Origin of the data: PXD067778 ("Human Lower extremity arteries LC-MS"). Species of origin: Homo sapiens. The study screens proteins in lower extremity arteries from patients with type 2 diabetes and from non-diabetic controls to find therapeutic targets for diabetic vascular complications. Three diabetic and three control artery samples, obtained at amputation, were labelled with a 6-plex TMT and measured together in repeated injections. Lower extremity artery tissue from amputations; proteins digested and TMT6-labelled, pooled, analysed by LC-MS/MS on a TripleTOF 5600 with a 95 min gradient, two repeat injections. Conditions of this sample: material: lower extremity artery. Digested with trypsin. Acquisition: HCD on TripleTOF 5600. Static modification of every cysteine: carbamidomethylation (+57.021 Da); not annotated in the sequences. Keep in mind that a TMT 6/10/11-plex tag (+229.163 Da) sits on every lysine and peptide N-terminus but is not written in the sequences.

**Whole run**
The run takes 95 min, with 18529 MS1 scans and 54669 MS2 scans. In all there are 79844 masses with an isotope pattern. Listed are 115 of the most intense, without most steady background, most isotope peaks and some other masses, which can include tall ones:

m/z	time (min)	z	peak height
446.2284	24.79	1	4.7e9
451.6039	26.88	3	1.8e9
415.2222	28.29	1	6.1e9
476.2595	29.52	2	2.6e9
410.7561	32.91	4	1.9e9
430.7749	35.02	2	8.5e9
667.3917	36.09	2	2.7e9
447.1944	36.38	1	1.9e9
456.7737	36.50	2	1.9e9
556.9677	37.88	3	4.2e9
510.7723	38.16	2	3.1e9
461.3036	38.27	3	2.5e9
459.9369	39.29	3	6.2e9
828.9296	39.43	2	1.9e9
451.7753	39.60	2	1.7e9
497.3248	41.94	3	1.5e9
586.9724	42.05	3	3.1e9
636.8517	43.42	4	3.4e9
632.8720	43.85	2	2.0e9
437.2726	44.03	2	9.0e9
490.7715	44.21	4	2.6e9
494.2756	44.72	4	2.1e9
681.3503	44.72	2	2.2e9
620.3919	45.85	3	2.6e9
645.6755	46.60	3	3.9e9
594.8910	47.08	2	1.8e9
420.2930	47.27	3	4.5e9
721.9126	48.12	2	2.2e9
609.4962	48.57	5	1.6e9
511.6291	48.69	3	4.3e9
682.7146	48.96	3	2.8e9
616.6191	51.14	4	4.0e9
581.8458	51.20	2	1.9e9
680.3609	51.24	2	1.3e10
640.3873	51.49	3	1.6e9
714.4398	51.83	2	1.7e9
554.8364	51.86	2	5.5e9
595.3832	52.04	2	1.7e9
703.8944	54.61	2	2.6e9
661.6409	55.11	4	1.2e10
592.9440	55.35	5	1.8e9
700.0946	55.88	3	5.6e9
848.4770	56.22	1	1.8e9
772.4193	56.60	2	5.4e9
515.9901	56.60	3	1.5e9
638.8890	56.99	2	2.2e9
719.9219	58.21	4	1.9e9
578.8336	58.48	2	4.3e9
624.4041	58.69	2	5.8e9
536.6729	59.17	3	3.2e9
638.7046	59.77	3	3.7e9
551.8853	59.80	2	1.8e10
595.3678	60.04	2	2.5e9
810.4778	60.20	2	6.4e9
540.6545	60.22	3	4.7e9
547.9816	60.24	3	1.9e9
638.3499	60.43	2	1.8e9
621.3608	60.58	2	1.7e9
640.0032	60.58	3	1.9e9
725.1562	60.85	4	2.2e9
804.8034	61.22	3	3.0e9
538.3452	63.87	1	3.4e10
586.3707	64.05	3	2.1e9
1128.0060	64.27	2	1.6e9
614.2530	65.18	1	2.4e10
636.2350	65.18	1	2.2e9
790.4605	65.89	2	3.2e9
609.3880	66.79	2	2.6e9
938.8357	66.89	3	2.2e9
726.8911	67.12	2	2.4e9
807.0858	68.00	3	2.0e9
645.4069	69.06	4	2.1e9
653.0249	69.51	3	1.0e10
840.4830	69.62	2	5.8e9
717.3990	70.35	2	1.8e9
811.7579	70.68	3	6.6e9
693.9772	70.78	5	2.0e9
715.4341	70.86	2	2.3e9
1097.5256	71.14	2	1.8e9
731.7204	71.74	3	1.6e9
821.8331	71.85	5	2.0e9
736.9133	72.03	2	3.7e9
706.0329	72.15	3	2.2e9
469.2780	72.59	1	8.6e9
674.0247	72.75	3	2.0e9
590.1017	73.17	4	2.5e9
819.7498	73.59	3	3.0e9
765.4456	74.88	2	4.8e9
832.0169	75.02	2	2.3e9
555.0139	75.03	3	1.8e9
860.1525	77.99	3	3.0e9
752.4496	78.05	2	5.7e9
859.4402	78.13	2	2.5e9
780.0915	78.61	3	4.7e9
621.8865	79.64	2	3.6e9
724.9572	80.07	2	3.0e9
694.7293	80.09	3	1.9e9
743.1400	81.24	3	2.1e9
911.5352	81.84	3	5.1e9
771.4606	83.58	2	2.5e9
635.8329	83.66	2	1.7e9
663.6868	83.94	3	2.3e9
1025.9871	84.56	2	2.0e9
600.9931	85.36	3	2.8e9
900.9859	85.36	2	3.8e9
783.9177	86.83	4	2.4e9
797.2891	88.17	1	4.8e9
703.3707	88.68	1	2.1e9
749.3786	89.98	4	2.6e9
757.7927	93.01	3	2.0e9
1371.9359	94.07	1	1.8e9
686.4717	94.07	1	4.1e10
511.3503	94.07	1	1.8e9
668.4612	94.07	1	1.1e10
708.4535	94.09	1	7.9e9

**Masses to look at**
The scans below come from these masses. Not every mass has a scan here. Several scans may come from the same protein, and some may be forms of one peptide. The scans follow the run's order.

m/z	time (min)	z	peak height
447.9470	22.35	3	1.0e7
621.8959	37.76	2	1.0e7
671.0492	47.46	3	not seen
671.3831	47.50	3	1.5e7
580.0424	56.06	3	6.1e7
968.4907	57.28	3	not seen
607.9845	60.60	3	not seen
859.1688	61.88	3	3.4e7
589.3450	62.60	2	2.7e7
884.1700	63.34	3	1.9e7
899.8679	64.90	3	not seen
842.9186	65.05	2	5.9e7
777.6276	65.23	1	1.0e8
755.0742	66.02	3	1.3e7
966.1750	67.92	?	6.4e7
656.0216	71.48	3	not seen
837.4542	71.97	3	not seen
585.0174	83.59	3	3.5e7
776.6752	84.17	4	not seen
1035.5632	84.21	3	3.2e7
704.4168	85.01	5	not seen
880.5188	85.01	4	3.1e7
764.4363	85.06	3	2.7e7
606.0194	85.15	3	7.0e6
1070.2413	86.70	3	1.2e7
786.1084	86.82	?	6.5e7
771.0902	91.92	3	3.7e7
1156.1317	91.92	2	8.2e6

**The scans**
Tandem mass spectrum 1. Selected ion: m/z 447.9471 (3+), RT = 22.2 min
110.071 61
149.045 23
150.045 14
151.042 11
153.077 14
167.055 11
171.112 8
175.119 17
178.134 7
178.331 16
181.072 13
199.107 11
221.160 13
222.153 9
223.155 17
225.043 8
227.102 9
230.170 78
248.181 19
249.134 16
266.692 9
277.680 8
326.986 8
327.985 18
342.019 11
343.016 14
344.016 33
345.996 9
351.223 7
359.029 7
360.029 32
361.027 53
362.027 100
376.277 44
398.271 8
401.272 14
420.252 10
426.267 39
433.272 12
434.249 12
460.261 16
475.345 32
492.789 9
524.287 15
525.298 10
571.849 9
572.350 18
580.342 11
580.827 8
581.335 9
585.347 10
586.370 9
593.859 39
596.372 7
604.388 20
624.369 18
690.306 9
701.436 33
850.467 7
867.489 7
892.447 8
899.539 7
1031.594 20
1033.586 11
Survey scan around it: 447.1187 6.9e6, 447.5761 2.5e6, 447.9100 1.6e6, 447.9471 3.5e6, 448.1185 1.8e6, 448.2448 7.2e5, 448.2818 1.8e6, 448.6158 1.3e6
Candidate: GRPTPEVK
How sure: 99%
From: Titin (TTN, Q8WZ42)
Annotated peaks:
- b2^2, 222.153
- cleaved tag, 230.170
- y4^2, 351.223
- y1, 376.277
- b2-17, 426.267
- b6^2, 434.249
- y2, 475.345
- y3, 604.388
- b4-17, 624.369
- y4, 701.436
- b6-17, 850.467
- b6, 867.489
- y6, 899.539

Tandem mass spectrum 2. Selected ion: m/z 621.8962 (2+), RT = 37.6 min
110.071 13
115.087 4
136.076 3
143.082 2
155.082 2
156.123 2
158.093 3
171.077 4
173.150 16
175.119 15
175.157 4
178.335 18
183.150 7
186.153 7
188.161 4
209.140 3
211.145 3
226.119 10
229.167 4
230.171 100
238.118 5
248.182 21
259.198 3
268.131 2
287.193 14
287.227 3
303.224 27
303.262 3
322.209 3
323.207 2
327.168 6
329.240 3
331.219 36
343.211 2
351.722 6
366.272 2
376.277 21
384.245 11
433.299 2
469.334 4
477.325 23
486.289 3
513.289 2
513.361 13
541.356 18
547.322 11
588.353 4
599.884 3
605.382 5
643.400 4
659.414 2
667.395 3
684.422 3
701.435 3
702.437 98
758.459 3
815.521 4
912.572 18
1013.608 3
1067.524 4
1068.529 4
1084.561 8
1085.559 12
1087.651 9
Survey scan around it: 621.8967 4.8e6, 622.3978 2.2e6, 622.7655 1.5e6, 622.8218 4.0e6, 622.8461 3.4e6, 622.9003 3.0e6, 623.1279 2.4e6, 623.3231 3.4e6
Candidate: TPIPQTK
How sure: 99%
From: Titin (TTN, Q8WZ42)
Annotated peaks:
- PI-28 internal, 183.150
- PI internal, 211.145
- PQ internal, 226.119
- cleaved tag, 230.171
- a1, 303.224
- PQT internal, 327.168
- b1, 331.219
- y4-17^2, 343.211
- y4^2, 351.722
- y1, 376.277
- y2, 477.325
- a3, 513.361
- b3, 541.356
- y3-17, 588.353
- y3, 605.382
- y4-18, 684.422
- y4, 702.437
- y5, 815.521
- y6, 912.572

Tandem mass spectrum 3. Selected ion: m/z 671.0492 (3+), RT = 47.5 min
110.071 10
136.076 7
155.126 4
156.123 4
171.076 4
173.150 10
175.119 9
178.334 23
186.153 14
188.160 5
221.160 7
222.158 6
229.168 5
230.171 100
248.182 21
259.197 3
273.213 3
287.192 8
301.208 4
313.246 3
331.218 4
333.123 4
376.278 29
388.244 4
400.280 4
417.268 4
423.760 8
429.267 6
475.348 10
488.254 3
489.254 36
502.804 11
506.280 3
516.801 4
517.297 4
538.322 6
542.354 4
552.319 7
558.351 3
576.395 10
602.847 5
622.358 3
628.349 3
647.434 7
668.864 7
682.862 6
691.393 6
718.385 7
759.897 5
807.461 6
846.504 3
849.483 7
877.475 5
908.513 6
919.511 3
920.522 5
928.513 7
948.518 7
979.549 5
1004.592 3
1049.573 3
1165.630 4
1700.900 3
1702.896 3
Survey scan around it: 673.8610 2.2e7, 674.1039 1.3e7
Candidate: GSDKWATCATVK
How sure: 99%
From: Titin (TTN, Q8WZ42)
Annotated peaks:
- cleaved tag, 230.171
- a1, 259.197
- b1, 287.192
- ATC internal, 333.123
- y1, 376.278
- b4^2, 423.760
- y2, 475.348
- b3, 489.254
- b5^2, 516.801
- b6^2, 552.319
- y3, 576.395
- b7^2, 602.847
- y4, 647.434
- b8^2, 682.862
- b9^2, 718.385
- b10-18^2, 759.897
- y5, 807.461
- b4, 846.504
- y6, 908.513
- y7, 979.549
- y8, 1165.630

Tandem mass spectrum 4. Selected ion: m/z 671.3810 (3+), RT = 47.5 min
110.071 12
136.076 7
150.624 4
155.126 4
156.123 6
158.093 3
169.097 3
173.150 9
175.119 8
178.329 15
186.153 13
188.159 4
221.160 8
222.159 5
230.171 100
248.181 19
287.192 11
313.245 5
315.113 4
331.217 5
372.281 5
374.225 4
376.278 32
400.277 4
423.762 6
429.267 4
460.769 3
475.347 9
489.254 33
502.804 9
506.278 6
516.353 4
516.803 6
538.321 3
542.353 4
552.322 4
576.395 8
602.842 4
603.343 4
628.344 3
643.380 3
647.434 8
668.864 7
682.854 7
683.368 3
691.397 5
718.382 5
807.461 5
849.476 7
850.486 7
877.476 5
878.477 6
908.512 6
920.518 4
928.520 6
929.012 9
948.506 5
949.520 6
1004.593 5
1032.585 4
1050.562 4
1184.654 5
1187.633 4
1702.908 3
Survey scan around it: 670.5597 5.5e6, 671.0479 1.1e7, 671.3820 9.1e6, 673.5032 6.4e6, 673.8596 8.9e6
Candidate: GSDKWATCATVK isolated at M+1
How sure: 99%
From: Titin (TTN, Q8WZ42)
Annotated peaks:
- cleaved tag, 230.171
- b1, 287.192
- b2, 374.225
- y1, 376.278
- b4^2, 423.762
- y2, 475.347
- b3, 489.254
- b5^2, 516.803
- b6^2, 552.322
- y3, 576.395
- b7^2, 602.842
- b7^2+i, 603.343
- y4, 647.434
- b8^2, 682.854
- b9^2, 718.382
- y5, 807.461
- y6, 908.512
- a5, 1004.593
- b5, 1032.585
- b7-17, 1187.633

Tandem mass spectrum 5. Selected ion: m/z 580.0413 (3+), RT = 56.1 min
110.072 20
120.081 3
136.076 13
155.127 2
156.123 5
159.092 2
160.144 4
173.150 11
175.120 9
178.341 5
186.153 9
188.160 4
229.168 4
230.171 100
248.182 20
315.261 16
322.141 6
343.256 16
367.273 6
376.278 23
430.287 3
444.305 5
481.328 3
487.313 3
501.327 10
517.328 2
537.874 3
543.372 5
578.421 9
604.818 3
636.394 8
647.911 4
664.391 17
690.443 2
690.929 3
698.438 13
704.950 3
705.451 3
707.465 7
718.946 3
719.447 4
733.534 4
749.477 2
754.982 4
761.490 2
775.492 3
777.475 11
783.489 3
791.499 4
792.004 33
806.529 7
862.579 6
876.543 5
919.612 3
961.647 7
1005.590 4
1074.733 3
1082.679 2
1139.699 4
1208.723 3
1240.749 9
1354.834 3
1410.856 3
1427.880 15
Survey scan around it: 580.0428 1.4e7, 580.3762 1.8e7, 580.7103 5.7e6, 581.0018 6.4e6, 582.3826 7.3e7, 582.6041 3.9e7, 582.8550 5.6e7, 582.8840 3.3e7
Candidate: ITGYIVEKK
How sure: 99%
From: Titin (TTN, Q8WZ42)
Annotated peaks:
- imm. Y, 136.076
- cleaved tag, 230.171
- a1, 315.261
- TGY internal, 322.141
- b1, 343.256
- y2^2, 367.273
- y1, 376.278
- b2, 444.305
- y4^2, 481.328
- b3, 501.327
- y5^2, 537.874
- a4, 636.394
- y7^2, 647.911
- b4, 664.391
- y8^2, 698.438
- y2, 733.534
- a5, 749.477
- b5, 777.475
- y3, 862.579
- b6, 876.543
- y4, 961.647
- b7, 1005.590
- y5, 1074.733

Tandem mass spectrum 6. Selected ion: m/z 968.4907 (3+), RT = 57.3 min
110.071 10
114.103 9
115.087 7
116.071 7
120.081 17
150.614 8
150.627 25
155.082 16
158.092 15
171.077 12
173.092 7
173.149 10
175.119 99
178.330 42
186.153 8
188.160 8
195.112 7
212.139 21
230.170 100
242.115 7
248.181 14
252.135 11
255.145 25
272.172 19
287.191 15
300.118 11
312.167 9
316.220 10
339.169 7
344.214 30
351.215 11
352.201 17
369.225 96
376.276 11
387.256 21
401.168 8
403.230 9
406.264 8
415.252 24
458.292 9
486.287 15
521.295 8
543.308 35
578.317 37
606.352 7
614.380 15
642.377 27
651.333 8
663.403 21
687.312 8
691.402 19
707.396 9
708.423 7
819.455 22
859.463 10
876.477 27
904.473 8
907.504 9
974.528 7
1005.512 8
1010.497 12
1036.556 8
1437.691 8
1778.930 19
Candidate: NAAGVFSEPSESTGAITARDEVDPPR isolated at M+1
How sure: 90%
From: Titin (TTN, Q8WZ42)
Annotated peaks:
- imm. F, 120.081
- TA-18 internal, 155.082
- y1-17, 158.092
- TA internal, 173.092
- y1, 175.119
- PP internal, 195.112
- cleaved tag, 230.170
- y2-17, 255.145
- y2, 272.172
- a1, 316.220
- b1, 344.214
- y3-18, 351.215
- y3-17, 352.201
- y3, 369.225
- a2, 387.256
- SEPS internal, 401.168
- b2, 415.252
- a3, 458.292
- b3, 486.287
- b4, 543.308
- a5, 614.380
- b5, 642.377
- b7, 876.477
- b8, 1005.512

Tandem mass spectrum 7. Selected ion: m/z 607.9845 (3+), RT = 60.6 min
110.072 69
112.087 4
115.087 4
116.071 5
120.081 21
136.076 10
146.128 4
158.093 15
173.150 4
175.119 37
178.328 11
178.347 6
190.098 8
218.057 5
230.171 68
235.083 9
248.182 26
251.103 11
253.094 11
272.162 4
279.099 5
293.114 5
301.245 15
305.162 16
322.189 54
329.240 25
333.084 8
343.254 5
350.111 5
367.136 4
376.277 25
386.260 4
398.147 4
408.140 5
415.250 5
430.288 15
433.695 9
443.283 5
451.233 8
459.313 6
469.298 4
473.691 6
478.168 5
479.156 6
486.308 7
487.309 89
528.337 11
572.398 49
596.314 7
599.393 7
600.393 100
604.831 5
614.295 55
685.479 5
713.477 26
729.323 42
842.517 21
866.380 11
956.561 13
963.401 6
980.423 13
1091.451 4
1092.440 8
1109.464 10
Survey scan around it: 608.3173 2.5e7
Candidate: VTGLIENHDYEFR
How sure: 99%
From: Titin (TTN, Q8WZ42)
Annotated peaks:
- imm. H, 110.072
- imm. R-17, 112.087
- imm. F, 120.081
- imm. Y, 136.076
- y1-17, 158.093
- y1, 175.119
- cleaved tag, 230.171
- DY-28 internal, 251.103
- HD internal, 253.094
- TGL internal, 272.162
- DY internal, 279.099
- YE internal, 293.114
- a1, 301.245
- y2-17, 305.162
- y2, 322.189
- b1, 329.240
- NHD internal, 367.136
- DYE internal, 408.140
- b2, 430.288
- y6^2, 433.695
- y3, 451.233
- a3, 459.313
- b3-18, 469.298
- b3, 487.309
- a4, 572.398
- b9-17^2, 596.314
- b4, 600.393
- b9^2, 604.831
- y4, 614.295
- a5, 685.479
- b5, 713.477
- y5, 729.323
- b6, 842.517
- y6, 866.380
- b7, 956.561
- y7-17, 963.401
- y7, 980.423
- y8-18, 1091.451
- y8-17, 1092.440
- y8, 1109.464

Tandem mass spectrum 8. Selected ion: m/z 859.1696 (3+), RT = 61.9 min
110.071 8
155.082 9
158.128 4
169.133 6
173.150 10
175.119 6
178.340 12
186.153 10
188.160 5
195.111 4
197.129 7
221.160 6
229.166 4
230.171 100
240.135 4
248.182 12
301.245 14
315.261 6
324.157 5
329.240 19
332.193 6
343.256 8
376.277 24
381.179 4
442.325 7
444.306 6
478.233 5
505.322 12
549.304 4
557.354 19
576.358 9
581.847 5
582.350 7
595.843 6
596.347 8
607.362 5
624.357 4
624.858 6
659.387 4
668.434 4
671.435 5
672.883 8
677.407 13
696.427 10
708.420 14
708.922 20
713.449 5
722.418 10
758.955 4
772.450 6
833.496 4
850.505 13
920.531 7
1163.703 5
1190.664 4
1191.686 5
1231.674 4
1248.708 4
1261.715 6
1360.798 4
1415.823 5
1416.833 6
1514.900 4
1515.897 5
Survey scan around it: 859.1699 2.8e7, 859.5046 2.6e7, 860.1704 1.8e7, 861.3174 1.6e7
Candidate: VLDRPGPPEGPVVISGVTAEK
How sure: 99%
From: Titin (TTN, Q8WZ42)
Annotated peaks:
- cleaved tag, 230.171
- a1, 301.245
- PPE internal, 324.157
- b1, 329.240
- y1, 376.277
- GPPE internal, 381.179
- b2, 442.325
- PGPPE internal, 478.233
- y2, 505.322
- b3, 557.354
- y3, 576.358
- b9^2, 595.843
- b9^2+i, 596.347
- b10^2, 624.357
- b11^2, 672.883
- y4, 677.407
- b4-17, 696.427
- b4, 713.449
- b12^2, 722.418
- y6, 833.496
- b6-17, 850.505
- y7, 920.531

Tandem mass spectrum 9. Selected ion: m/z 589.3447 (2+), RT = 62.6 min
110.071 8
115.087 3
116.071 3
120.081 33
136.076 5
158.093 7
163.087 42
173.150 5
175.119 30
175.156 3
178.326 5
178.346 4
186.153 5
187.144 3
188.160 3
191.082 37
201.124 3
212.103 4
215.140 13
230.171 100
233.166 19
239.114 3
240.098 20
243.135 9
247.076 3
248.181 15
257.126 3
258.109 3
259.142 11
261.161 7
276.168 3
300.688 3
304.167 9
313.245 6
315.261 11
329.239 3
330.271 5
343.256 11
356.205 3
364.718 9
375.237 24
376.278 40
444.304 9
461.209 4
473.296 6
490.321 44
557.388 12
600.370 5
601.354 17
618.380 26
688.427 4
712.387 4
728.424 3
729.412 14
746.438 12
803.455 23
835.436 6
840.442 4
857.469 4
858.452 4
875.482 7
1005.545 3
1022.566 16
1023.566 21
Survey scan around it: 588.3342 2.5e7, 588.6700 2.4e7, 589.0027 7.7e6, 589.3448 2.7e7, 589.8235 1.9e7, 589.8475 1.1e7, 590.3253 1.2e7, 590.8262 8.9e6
Candidate: ITLMDVTR
How sure: 99%
From: Titin (TTN, Q8WZ42)
Annotated peaks:
- y1-17, 158.093
- y1, 175.119
- cleaved tag, 230.171
- y2-17, 259.142
- y2, 276.168
- a1, 315.261
- b1, 343.256
- y3, 375.237
- b2, 444.304
- b3, 557.388
- b4, 688.427
- b5, 803.455
- y7, 835.436

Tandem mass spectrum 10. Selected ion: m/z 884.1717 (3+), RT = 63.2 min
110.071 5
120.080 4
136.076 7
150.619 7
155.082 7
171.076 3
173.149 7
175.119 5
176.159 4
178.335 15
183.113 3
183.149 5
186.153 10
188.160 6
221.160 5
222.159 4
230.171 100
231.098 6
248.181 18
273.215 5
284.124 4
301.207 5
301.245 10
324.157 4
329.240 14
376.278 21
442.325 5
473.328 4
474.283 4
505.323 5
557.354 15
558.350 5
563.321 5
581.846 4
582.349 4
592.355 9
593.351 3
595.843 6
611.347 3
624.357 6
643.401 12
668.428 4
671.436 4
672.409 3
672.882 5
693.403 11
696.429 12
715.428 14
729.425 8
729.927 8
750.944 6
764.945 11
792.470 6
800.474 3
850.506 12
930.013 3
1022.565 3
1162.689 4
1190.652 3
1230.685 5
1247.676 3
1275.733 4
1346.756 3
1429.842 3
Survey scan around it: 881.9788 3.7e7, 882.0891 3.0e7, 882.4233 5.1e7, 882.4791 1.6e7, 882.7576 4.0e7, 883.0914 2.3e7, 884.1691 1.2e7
Candidate: VLDRPGPPEGPLAVTEVTSEK isolated at M+1
How sure: 99%
From: Titin (TTN, Q8WZ42)
Annotated peaks:
- cleaved tag, 230.171
- PEG internal, 284.124
- a1, 301.245
- PPE internal, 324.157
- b1, 329.240
- y1, 376.278
- b2, 442.325
- b7-17^2, 474.283
- y2, 505.323
- b3, 557.354
- y3, 592.355
- b9^2, 595.843
- PLAVTE internal, 611.347
- b10^2, 624.357
- b11^2, 672.882
- y4, 693.403
- b4-17, 696.429
- b12^2, 729.425
- b12^2+i, 729.927
- b13^2, 764.945
- y5, 792.470
- b6-17, 850.506
- y7, 1022.565
- b10-17, 1230.685

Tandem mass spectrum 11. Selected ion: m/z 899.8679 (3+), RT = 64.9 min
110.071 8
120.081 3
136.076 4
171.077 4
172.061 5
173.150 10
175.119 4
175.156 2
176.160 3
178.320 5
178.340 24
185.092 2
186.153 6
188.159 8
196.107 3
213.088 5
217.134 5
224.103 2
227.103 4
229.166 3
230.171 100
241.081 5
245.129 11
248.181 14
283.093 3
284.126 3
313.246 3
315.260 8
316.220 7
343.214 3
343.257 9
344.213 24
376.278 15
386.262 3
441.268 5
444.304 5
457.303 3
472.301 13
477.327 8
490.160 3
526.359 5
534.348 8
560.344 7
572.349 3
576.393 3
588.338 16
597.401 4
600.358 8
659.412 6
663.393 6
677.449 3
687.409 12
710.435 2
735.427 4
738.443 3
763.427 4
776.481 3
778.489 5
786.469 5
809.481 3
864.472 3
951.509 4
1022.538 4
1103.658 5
Candidate: NPFVVPDAPKAPEVTTVTK
How sure: 99%
From: Titin (TTN, Q8WZ42)
Annotated peaks:
- imm. F, 120.081
- cleaved tag, 230.171
- PDA internal, 284.126
- a1, 316.220
- b1, 344.213
- y1, 376.278
- b2, 441.268
- y2, 477.327
- APK internal, 526.359
- a3, 560.344
- y3, 576.393
- b3, 588.338
- a4, 659.412
- y4, 677.449
- b4, 687.409
- PDAPK internal, 738.443
- y5, 778.489
- b5, 786.469
- PDAPKA internal, 809.481
- y8, 1103.658

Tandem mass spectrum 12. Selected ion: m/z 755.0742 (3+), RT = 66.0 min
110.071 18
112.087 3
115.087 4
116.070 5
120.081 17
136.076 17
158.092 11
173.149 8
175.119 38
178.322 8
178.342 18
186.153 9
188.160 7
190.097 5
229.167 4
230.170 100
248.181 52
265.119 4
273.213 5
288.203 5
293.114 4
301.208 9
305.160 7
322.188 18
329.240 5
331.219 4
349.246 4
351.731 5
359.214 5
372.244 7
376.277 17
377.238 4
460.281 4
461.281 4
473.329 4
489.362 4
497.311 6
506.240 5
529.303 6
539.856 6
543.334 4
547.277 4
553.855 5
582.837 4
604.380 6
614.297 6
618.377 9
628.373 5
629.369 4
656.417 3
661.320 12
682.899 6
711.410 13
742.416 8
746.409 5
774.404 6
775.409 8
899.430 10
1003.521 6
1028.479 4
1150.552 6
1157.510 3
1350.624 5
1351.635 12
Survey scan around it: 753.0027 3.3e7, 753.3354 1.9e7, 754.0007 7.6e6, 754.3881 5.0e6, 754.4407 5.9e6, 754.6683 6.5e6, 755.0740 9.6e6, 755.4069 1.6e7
Candidate: FKTTGLEEGVEYEFR
How sure: 99%
From: Titin (TTN, Q8WZ42)
Annotated peaks:
- imm. R-17, 112.087
- imm. F, 120.081
- imm. Y, 136.076
- y1-17, 158.092
- y1, 175.119
- cleaved tag, 230.170
- y2-17, 305.160
- y2, 322.188
- a1, 349.246
- b1, 377.238
- b5^2, 497.311
- b6^2, 553.855
- y4, 614.297
- b7^2, 618.377
- b8^2, 682.899
- b9^2, 711.410
- y7, 899.430
- y8, 1028.479
- y9, 1157.510
Likely also present: EGMNIVEAMER (2+), giving y4 506.240, b3 547.277, b4 661.320, b5 774.404

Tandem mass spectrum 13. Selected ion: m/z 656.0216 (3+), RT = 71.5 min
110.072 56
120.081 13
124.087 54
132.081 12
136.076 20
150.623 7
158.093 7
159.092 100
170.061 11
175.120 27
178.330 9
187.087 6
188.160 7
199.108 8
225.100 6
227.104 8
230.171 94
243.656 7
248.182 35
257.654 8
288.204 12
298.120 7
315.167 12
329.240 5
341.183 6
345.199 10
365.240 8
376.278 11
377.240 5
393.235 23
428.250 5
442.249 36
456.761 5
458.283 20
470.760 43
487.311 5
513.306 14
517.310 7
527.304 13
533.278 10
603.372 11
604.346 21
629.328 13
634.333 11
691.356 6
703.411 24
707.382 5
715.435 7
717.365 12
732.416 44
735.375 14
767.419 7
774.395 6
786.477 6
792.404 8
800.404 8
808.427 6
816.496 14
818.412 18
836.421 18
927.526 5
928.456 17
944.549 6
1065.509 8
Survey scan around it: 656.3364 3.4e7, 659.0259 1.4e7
Candidate: DTSTTTWQIVSATVAR
How sure: 99%
From: Titin (TTN, Q8WZ42)
Annotated peaks:
- y1-17, 158.093
- imm. W, 159.092
- y1, 175.120
- cleaved tag, 230.171
- b1, 345.199
- QIVS internal, 428.250
- y5, 517.310
- b3, 533.278
- y6, 604.346
- b4, 634.333
- y7, 703.411
- a5, 707.382
- b5-18, 717.365
- b5, 735.375
- a6, 808.427
- y8, 816.496
- b6-18, 818.412
- b6, 836.421
- y9-17, 927.526
- y9, 944.549

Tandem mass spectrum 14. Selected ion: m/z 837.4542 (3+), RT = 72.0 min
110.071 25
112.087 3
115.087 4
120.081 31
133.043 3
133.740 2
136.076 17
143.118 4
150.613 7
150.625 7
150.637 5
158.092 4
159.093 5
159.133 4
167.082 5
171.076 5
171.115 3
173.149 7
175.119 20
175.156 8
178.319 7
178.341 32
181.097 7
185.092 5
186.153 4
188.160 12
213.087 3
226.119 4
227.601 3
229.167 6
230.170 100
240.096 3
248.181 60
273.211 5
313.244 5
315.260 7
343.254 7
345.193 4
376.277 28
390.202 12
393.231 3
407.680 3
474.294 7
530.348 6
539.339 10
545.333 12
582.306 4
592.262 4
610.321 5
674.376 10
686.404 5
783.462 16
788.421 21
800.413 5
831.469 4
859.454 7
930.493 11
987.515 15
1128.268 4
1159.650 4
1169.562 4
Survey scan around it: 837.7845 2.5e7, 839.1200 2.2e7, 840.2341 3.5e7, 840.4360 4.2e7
Candidate: IMAENAAGISAPSPTSPFYK
How sure: 99%
From: Titin (TTN, Q8WZ42)
Annotated peaks:
- imm. F, 120.081
- imm. Y, 136.076
- cleaved tag, 230.170
- a1, 315.260
- b1, 343.254
- y1, 376.277
- b2, 474.294
- y2, 539.339
- b3, 545.333
- b4, 674.376
- y3, 686.404
- y4, 783.462
- b5, 788.421
- b6, 859.454
- b7, 930.493
- b8, 987.515

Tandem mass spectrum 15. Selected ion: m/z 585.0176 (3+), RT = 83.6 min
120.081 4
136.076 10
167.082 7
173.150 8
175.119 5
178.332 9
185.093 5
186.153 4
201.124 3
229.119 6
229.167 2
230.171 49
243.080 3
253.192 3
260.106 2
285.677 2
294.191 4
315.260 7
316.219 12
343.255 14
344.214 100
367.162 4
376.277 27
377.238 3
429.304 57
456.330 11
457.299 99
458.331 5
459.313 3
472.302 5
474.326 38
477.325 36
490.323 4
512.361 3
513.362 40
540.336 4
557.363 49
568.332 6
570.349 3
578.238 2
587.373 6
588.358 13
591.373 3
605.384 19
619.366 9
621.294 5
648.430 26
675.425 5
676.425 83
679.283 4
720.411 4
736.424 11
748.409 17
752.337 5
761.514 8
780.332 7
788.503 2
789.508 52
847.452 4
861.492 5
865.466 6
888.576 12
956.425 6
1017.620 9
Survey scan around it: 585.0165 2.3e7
Candidate: ILGYIVEMQTK
How sure: 99%
From: Titin (TTN, Q8WZ42)
Annotated peaks:
- imm. Y, 136.076
- cleaved tag, 230.171
- y3-18^2, 294.191
- a1, 315.260
- b1, 343.255
- y1, 376.277
- y2-18, 459.313
- y2, 477.325
- b3, 513.362
- y3-18, 587.373
- y3-17, 588.358
- y3, 605.384
- a4, 648.430
- b4, 676.425
- y4, 736.424
- a5, 761.514
- b5, 789.508
- y5-18, 847.452
- y5, 865.466
- b6, 888.576
- b7, 1017.620

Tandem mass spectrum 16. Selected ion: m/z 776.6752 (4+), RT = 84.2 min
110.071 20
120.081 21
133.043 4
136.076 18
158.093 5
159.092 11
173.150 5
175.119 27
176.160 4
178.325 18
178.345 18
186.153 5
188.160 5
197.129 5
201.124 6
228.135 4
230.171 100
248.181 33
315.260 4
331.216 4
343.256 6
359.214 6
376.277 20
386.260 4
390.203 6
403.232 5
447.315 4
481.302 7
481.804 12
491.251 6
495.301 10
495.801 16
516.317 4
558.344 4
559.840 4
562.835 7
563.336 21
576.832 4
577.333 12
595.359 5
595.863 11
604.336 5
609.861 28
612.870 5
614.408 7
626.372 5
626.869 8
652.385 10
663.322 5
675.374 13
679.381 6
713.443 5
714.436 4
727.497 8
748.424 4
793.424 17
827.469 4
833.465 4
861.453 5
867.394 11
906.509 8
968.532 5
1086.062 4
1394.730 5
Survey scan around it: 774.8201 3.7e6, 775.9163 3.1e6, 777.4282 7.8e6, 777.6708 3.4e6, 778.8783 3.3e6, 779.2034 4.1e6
Candidate: CTLAWKPPLQDGGSDIINYIVER
How sure: 99%
From: Titin (TTN, Q8WZ42)
Annotated peaks:
- imm. C(cam), 133.043
- imm. Y, 136.076
- y1-17, 158.093
- imm. W, 159.092
- y1, 175.119
- cleaved tag, 230.171
- b1, 390.203
- y3, 403.232
- b2, 491.251
- y4, 516.317
- b3, 604.336
- b6^2, 609.861
- b4, 675.374
- y5, 679.381
- y18^3, 748.424
- y6, 793.424
- a5, 833.465
- b5, 861.453
- y7, 906.509

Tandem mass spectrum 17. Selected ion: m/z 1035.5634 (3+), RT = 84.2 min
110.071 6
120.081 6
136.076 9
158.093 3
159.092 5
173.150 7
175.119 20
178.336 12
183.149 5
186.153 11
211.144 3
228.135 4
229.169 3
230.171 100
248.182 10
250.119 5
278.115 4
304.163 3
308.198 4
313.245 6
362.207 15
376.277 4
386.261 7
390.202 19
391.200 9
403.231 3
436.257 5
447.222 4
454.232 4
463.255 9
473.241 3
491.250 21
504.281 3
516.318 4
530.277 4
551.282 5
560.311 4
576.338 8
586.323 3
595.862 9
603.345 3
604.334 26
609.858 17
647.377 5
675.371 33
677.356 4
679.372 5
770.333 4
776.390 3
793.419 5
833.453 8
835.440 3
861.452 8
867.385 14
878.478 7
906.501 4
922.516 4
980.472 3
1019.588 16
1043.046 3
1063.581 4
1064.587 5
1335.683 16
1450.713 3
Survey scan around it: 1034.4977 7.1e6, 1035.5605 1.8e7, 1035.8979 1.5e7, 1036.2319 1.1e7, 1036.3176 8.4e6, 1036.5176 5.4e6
Candidate: CTLAWKPPLQDGGSDIINYIVER isolated at M+1
How sure: 99%
From: Titin (TTN, Q8WZ42)
Annotated peaks:
- imm. Y, 136.076
- y1-17, 158.093
- imm. W, 159.092
- y1, 175.119
- PL-28 internal, 183.149
- PL internal, 211.144
- IN internal, 228.135
- cleaved tag, 230.171
- NY-28 internal, 250.119
- NY internal, 278.115
- y2, 304.163
- PPL internal, 308.198
- a1, 362.207
- b1, 390.202
- INY internal, 391.200
- y3, 403.231
- PPLQ internal, 436.257
- PLQD internal, 454.232
- a2, 463.255
- b2-18, 473.241
- b2, 491.250
- IINY internal, 504.281
- y4, 516.318
- PPLQD internal, 551.282
- a3, 576.338
- b3-18, 586.323
- b3, 604.334
- b6^2, 609.858
- a4, 647.377
- b4, 675.371
- y5, 679.372
- y6-17, 776.390
- y6, 793.419
- a5, 833.453
- b5, 861.452
- y7, 906.501
- y8, 1019.588
- b15^2, 1043.046
- y12, 1335.683
- y13, 1450.713

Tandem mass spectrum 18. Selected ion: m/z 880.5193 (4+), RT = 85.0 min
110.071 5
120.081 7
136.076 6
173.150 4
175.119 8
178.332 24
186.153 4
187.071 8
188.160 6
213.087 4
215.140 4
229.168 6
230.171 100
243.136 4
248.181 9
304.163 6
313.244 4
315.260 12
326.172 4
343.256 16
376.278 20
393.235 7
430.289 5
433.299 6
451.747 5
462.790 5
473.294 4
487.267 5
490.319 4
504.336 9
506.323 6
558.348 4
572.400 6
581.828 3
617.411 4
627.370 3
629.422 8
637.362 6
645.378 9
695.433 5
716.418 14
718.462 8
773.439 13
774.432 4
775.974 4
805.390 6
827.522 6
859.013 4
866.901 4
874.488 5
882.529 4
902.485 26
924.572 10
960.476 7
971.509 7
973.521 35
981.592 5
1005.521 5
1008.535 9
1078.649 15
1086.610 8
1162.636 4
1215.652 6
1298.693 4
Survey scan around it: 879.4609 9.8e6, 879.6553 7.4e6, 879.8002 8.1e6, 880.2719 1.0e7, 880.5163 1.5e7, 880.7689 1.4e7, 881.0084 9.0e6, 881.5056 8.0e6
Candidate: LTNSAGEAIETLNVIVLDKPGPPTGPVK isolated at M+1
How sure: 95%
From: Titin (TTN, Q8WZ42)
Annotated peaks:
- GE internal, 187.071
- TL internal, 215.140
- cleaved tag, 230.171
- IE internal, 243.136
- a1, 315.260
- b1, 343.256
- y1, 376.278
- y7^2, 462.790
- DK internal, 473.294
- b3, 558.348
- y3, 572.400
- b4-18, 627.370
- y4, 629.422
- b4, 645.378
- b5, 716.418
- y10^2, 718.462
- b6, 773.439
- y11^2, 775.974
- y6, 827.522
- a7, 874.488
- b7, 902.485
- y7, 924.572
- b8, 973.521
- y8, 981.592
- y9, 1078.649
- b9, 1086.610
- b10, 1215.652
- b11-18, 1298.693

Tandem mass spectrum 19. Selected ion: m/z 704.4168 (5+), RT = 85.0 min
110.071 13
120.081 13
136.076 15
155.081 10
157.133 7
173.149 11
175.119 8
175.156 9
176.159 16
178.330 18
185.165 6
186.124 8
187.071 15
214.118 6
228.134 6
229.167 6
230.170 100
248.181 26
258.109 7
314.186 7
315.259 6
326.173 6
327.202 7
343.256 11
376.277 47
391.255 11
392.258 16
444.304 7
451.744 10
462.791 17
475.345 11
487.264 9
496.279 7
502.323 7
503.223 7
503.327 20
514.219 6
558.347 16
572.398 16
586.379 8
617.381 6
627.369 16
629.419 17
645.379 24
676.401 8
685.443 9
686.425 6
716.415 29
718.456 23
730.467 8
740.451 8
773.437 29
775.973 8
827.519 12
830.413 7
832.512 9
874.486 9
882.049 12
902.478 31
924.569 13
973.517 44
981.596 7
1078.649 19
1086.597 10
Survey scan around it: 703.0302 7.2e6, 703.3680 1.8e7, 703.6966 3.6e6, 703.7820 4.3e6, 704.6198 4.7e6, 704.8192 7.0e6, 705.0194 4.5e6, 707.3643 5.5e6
Candidate: LTNSAGEAIETLNVIVLDKPGPPTGPVK
How sure: 99%
From: Titin (TTN, Q8WZ42)
Annotated peaks:
- PG internal, 155.081
- NV-28 internal, 186.124
- GE internal, 187.071
- NV internal, 214.118
- LN internal, 228.134
- cleaved tag, 230.170
- AGE internal, 258.109
- a1, 315.259
- LNV internal, 327.202
- b1, 343.256
- y1, 376.277
- b2, 444.304
- y7^2, 462.791
- y2, 475.345
- b3, 558.347
- y3, 572.398
- LDK internal, 586.379
- a4, 617.381
- b4-18, 627.369
- y4, 629.419
- b4, 645.379
- VLDK internal, 685.443
- b5, 716.415
- y10^2, 718.456
- y5, 730.467
- b6, 773.437
- y11^2, 775.973
- y6, 827.519
- y12^2, 832.512
- a7, 874.486
- y13^2, 882.049
- b7, 902.478
- y7, 924.569
- b8, 973.517
- y8, 981.596
- y9, 1078.649
- b9, 1086.597

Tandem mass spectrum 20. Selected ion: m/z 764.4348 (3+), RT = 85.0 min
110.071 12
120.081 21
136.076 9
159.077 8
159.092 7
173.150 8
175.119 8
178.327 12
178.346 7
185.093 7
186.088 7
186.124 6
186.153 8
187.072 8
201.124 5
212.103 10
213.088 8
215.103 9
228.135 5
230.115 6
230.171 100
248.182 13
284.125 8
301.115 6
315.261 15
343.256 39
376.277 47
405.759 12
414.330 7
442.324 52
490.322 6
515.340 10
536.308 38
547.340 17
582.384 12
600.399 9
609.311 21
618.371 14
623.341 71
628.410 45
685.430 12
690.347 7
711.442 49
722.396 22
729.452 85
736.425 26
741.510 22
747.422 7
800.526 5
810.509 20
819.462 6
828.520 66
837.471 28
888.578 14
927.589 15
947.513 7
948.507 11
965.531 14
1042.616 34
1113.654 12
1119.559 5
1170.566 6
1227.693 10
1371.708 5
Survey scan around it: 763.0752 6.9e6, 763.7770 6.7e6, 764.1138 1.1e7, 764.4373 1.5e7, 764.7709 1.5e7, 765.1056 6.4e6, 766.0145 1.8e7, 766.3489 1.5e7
Candidate: LVWTVVDANVQTLSCK
How sure: 99%
From: Titin (TTN, Q8WZ42)
Annotated peaks:
- DA-28 internal, 159.077
- imm. W, 159.092
- AN internal, 186.088
- DA internal, 187.072
- TV internal, 201.124
- QT-18 internal, 212.103
- VD internal, 215.103
- VQ internal, 228.135
- QT internal, 230.115
- cleaved tag, 230.171
- DAN internal, 301.115
- a1, 315.261
- b1, 343.256
- y1, 376.277
- a2, 414.330
- b2, 442.324
- y2, 536.308
- y3, 623.341
- b3, 628.410
- b4-18, 711.442
- b4, 729.452
- y4, 736.425
- a5, 800.526
- b5-18, 810.509
- y5-18, 819.462
- b5, 828.520
- y5, 837.471
- b6, 927.589
- y6-18, 947.513
- y6-17, 948.507
- y6, 965.531
- b7, 1042.616
- b8, 1113.654
- b9, 1227.693

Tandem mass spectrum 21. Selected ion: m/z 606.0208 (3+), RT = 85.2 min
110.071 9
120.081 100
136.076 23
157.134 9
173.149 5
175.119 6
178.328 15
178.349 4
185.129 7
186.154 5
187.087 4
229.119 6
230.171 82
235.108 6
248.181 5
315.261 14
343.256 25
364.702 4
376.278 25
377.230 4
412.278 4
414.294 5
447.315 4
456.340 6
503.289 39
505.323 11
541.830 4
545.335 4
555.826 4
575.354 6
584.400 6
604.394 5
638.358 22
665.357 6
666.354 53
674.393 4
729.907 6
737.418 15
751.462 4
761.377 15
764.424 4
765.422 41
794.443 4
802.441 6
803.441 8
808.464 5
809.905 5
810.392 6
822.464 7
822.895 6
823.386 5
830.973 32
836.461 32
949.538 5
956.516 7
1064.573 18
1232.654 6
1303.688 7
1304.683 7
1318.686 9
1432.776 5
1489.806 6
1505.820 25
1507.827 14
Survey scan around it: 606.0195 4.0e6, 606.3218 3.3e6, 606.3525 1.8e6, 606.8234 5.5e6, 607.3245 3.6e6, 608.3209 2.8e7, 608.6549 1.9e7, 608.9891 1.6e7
Candidate: IIQYIVEMQAK with a sodium ion in place of a proton (+21.982 Da) (unlocalised)
How sure: 40%
From: Titin (TTN, Q8WZ42), if the peptide is right
Annotated peaks:
- imm. Y, 136.076
- cleaved tag, 230.171
- a1, 315.261
- b1, 343.256
- y1, 376.278
- y2, 447.315
- b2, 456.340
- b3, 584.400
- y6, 956.516
- y8, 1232.654

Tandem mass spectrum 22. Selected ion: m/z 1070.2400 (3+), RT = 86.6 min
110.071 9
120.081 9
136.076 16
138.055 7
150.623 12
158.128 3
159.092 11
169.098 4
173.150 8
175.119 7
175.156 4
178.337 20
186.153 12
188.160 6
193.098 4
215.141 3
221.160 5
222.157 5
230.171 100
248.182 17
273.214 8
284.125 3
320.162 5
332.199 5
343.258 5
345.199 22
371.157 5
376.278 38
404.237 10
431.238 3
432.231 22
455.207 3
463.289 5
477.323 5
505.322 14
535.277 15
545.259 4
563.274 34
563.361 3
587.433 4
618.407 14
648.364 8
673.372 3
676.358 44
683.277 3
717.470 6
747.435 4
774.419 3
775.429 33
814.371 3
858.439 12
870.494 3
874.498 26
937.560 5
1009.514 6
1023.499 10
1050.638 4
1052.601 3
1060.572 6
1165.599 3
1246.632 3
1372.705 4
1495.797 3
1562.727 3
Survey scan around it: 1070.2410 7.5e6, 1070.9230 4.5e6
Candidate: DSMIVVWERPASDGGSEILGYVLEK
How sure: 99%
From: Titin (TTN, Q8WZ42)
Annotated peaks:
- imm. Y, 136.076
- imm. W, 159.092
- PA internal, 169.098
- cleaved tag, 230.171
- GYV internal, 320.162
- b1, 345.199
- PASD internal, 371.157
- y1, 376.278
- a2, 404.237
- SMIV internal, 431.238
- b2, 432.231
- y2, 505.322
- a3, 535.277
- b3-18, 545.259
- b3, 563.274
- y3, 618.407
- a4, 648.364
- b9^2, 673.372
- b4, 676.358
- y4, 717.470
- y12^2, 747.435
- b5, 775.429
- b13^2, 858.439
- b6, 874.498
- y6, 937.560
- b17^2, 1023.499
- y7, 1050.638
- b7, 1060.572
- b21^2, 1246.632
- b11-18, 1495.797

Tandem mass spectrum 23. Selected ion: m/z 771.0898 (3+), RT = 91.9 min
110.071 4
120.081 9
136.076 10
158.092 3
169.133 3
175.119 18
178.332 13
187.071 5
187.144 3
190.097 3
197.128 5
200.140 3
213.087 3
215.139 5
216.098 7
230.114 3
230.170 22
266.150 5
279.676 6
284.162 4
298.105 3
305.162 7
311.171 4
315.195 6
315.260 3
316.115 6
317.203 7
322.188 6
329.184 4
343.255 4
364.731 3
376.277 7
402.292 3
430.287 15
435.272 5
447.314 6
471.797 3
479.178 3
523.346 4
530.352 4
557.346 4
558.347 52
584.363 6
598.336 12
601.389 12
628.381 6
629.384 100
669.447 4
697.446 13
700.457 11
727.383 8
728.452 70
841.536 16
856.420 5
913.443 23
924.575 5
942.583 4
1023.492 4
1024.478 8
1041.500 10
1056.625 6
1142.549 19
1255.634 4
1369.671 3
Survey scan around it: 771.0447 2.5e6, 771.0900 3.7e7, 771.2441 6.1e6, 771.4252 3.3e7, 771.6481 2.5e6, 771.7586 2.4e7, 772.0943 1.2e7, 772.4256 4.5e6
Candidate: SLQAVITNLTQGEEYLFR
How sure: 99%
From: Titin (TTN, Q8WZ42)
Annotated peaks:
- imm. F, 120.081
- imm. Y, 136.076
- y1-17, 158.092
- y1, 175.119
- GE internal, 187.071
- IT-28 internal, 187.144
- IT-18 internal, 197.128
- IT internal, 215.139
- TN internal, 216.098
- TQ internal, 230.114
- cleaved tag, 230.170
- GEE-18 internal, 298.105
- y2-17, 305.162
- ITN-18 internal, 311.171
- GEE internal, 316.115
- b1, 317.203
- y2, 322.188
- ITN internal, 329.184
- a2, 402.292
- b2, 430.287
- y3, 435.272
- GEEY internal, 479.178
- a3, 530.352
- b3, 558.347
- y4, 598.336
- a4, 601.389
- b4, 629.384
- a5, 700.457
- y5, 727.383
- b5, 728.452
- b6, 841.536
- y6, 856.420
- y7, 913.443
- b7-18, 924.575
- b7, 942.583
- y8-18, 1023.492
- y8-17, 1024.478
- y8, 1041.500
- b8, 1056.625
- y9, 1142.549
- y10, 1255.634
- y11, 1369.671

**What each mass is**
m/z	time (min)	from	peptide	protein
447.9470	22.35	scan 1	GRPTPEVK	TTN
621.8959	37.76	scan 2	TPIPQTK	TTN
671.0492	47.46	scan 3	GSDKWATCATVK	TTN
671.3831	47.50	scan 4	GSDKWATCATVK isolated at M+1	TTN
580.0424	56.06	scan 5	ITGYIVEKK	TTN
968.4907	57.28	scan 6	NAAGVFSEPSESTGAITARDEVDPPR isolated at M+1	TTN
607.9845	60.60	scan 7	VTGLIENHDYEFR	TTN
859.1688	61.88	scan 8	VLDRPGPPEGPVVISGVTAEK	TTN
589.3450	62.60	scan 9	ITLMDVTR	TTN
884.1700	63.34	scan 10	VLDRPGPPEGPLAVTEVTSEK isolated at M+1	TTN
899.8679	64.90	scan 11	NPFVVPDAPKAPEVTTVTK	TTN
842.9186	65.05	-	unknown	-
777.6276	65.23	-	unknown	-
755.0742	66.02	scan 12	FKTTGLEEGVEYEFR	TTN
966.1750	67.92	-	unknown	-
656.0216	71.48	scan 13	DTSTTTWQIVSATVAR	TTN
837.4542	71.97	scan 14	IMAENAAGISAPSPTSPFYK	TTN
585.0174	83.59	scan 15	ILGYIVEMQTK	TTN
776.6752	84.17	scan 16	CTLAWKPPLQDGGSDIINYIVER	TTN
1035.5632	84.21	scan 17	CTLAWKPPLQDGGSDIINYIVER isolated at M+1	TTN
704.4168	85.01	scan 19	LTNSAGEAIETLNVIVLDKPGPPTGPVK	TTN
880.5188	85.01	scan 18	LTNSAGEAIETLNVIVLDKPGPPTGPVK isolated at M+1	TTN
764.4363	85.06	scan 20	LVWTVVDANVQTLSCK	TTN
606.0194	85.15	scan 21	IIQYIVEMQAK, carrying a sodium ion in place of a proton (+21.982 Da) at an undetermined site (only a guess)	TTN, if the peptide is right
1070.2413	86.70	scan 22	DSMIVVWERPASDGGSEILGYVLEK	TTN
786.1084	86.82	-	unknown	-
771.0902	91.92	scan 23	SLQAVITNLTQGEEYLFR	TTN
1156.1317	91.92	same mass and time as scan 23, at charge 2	SLQAVITNLTQGEEYLFR	TTN

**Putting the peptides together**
- Scans 1, 2, 3, 4, 5, 6, 7, 8, 9, 10, 11, 12, 13, 14, 15, 16, 17, 18, 19, 20, 22 and 23: 19 peptides of Titin (TTN, Q8WZ42). These scans cover residues 22478-22498, 22656-22675, 22982-22989, 23007-23029, 23149-23176, 23209-23224, 23320-23341, 23397-23405, 23444-23469, 23560-23603, 23609-23624, 23659-23702, 23725-23737, 23895-23902 and 24112-24129 of its 34350 residues. Scan 21 may belong here too.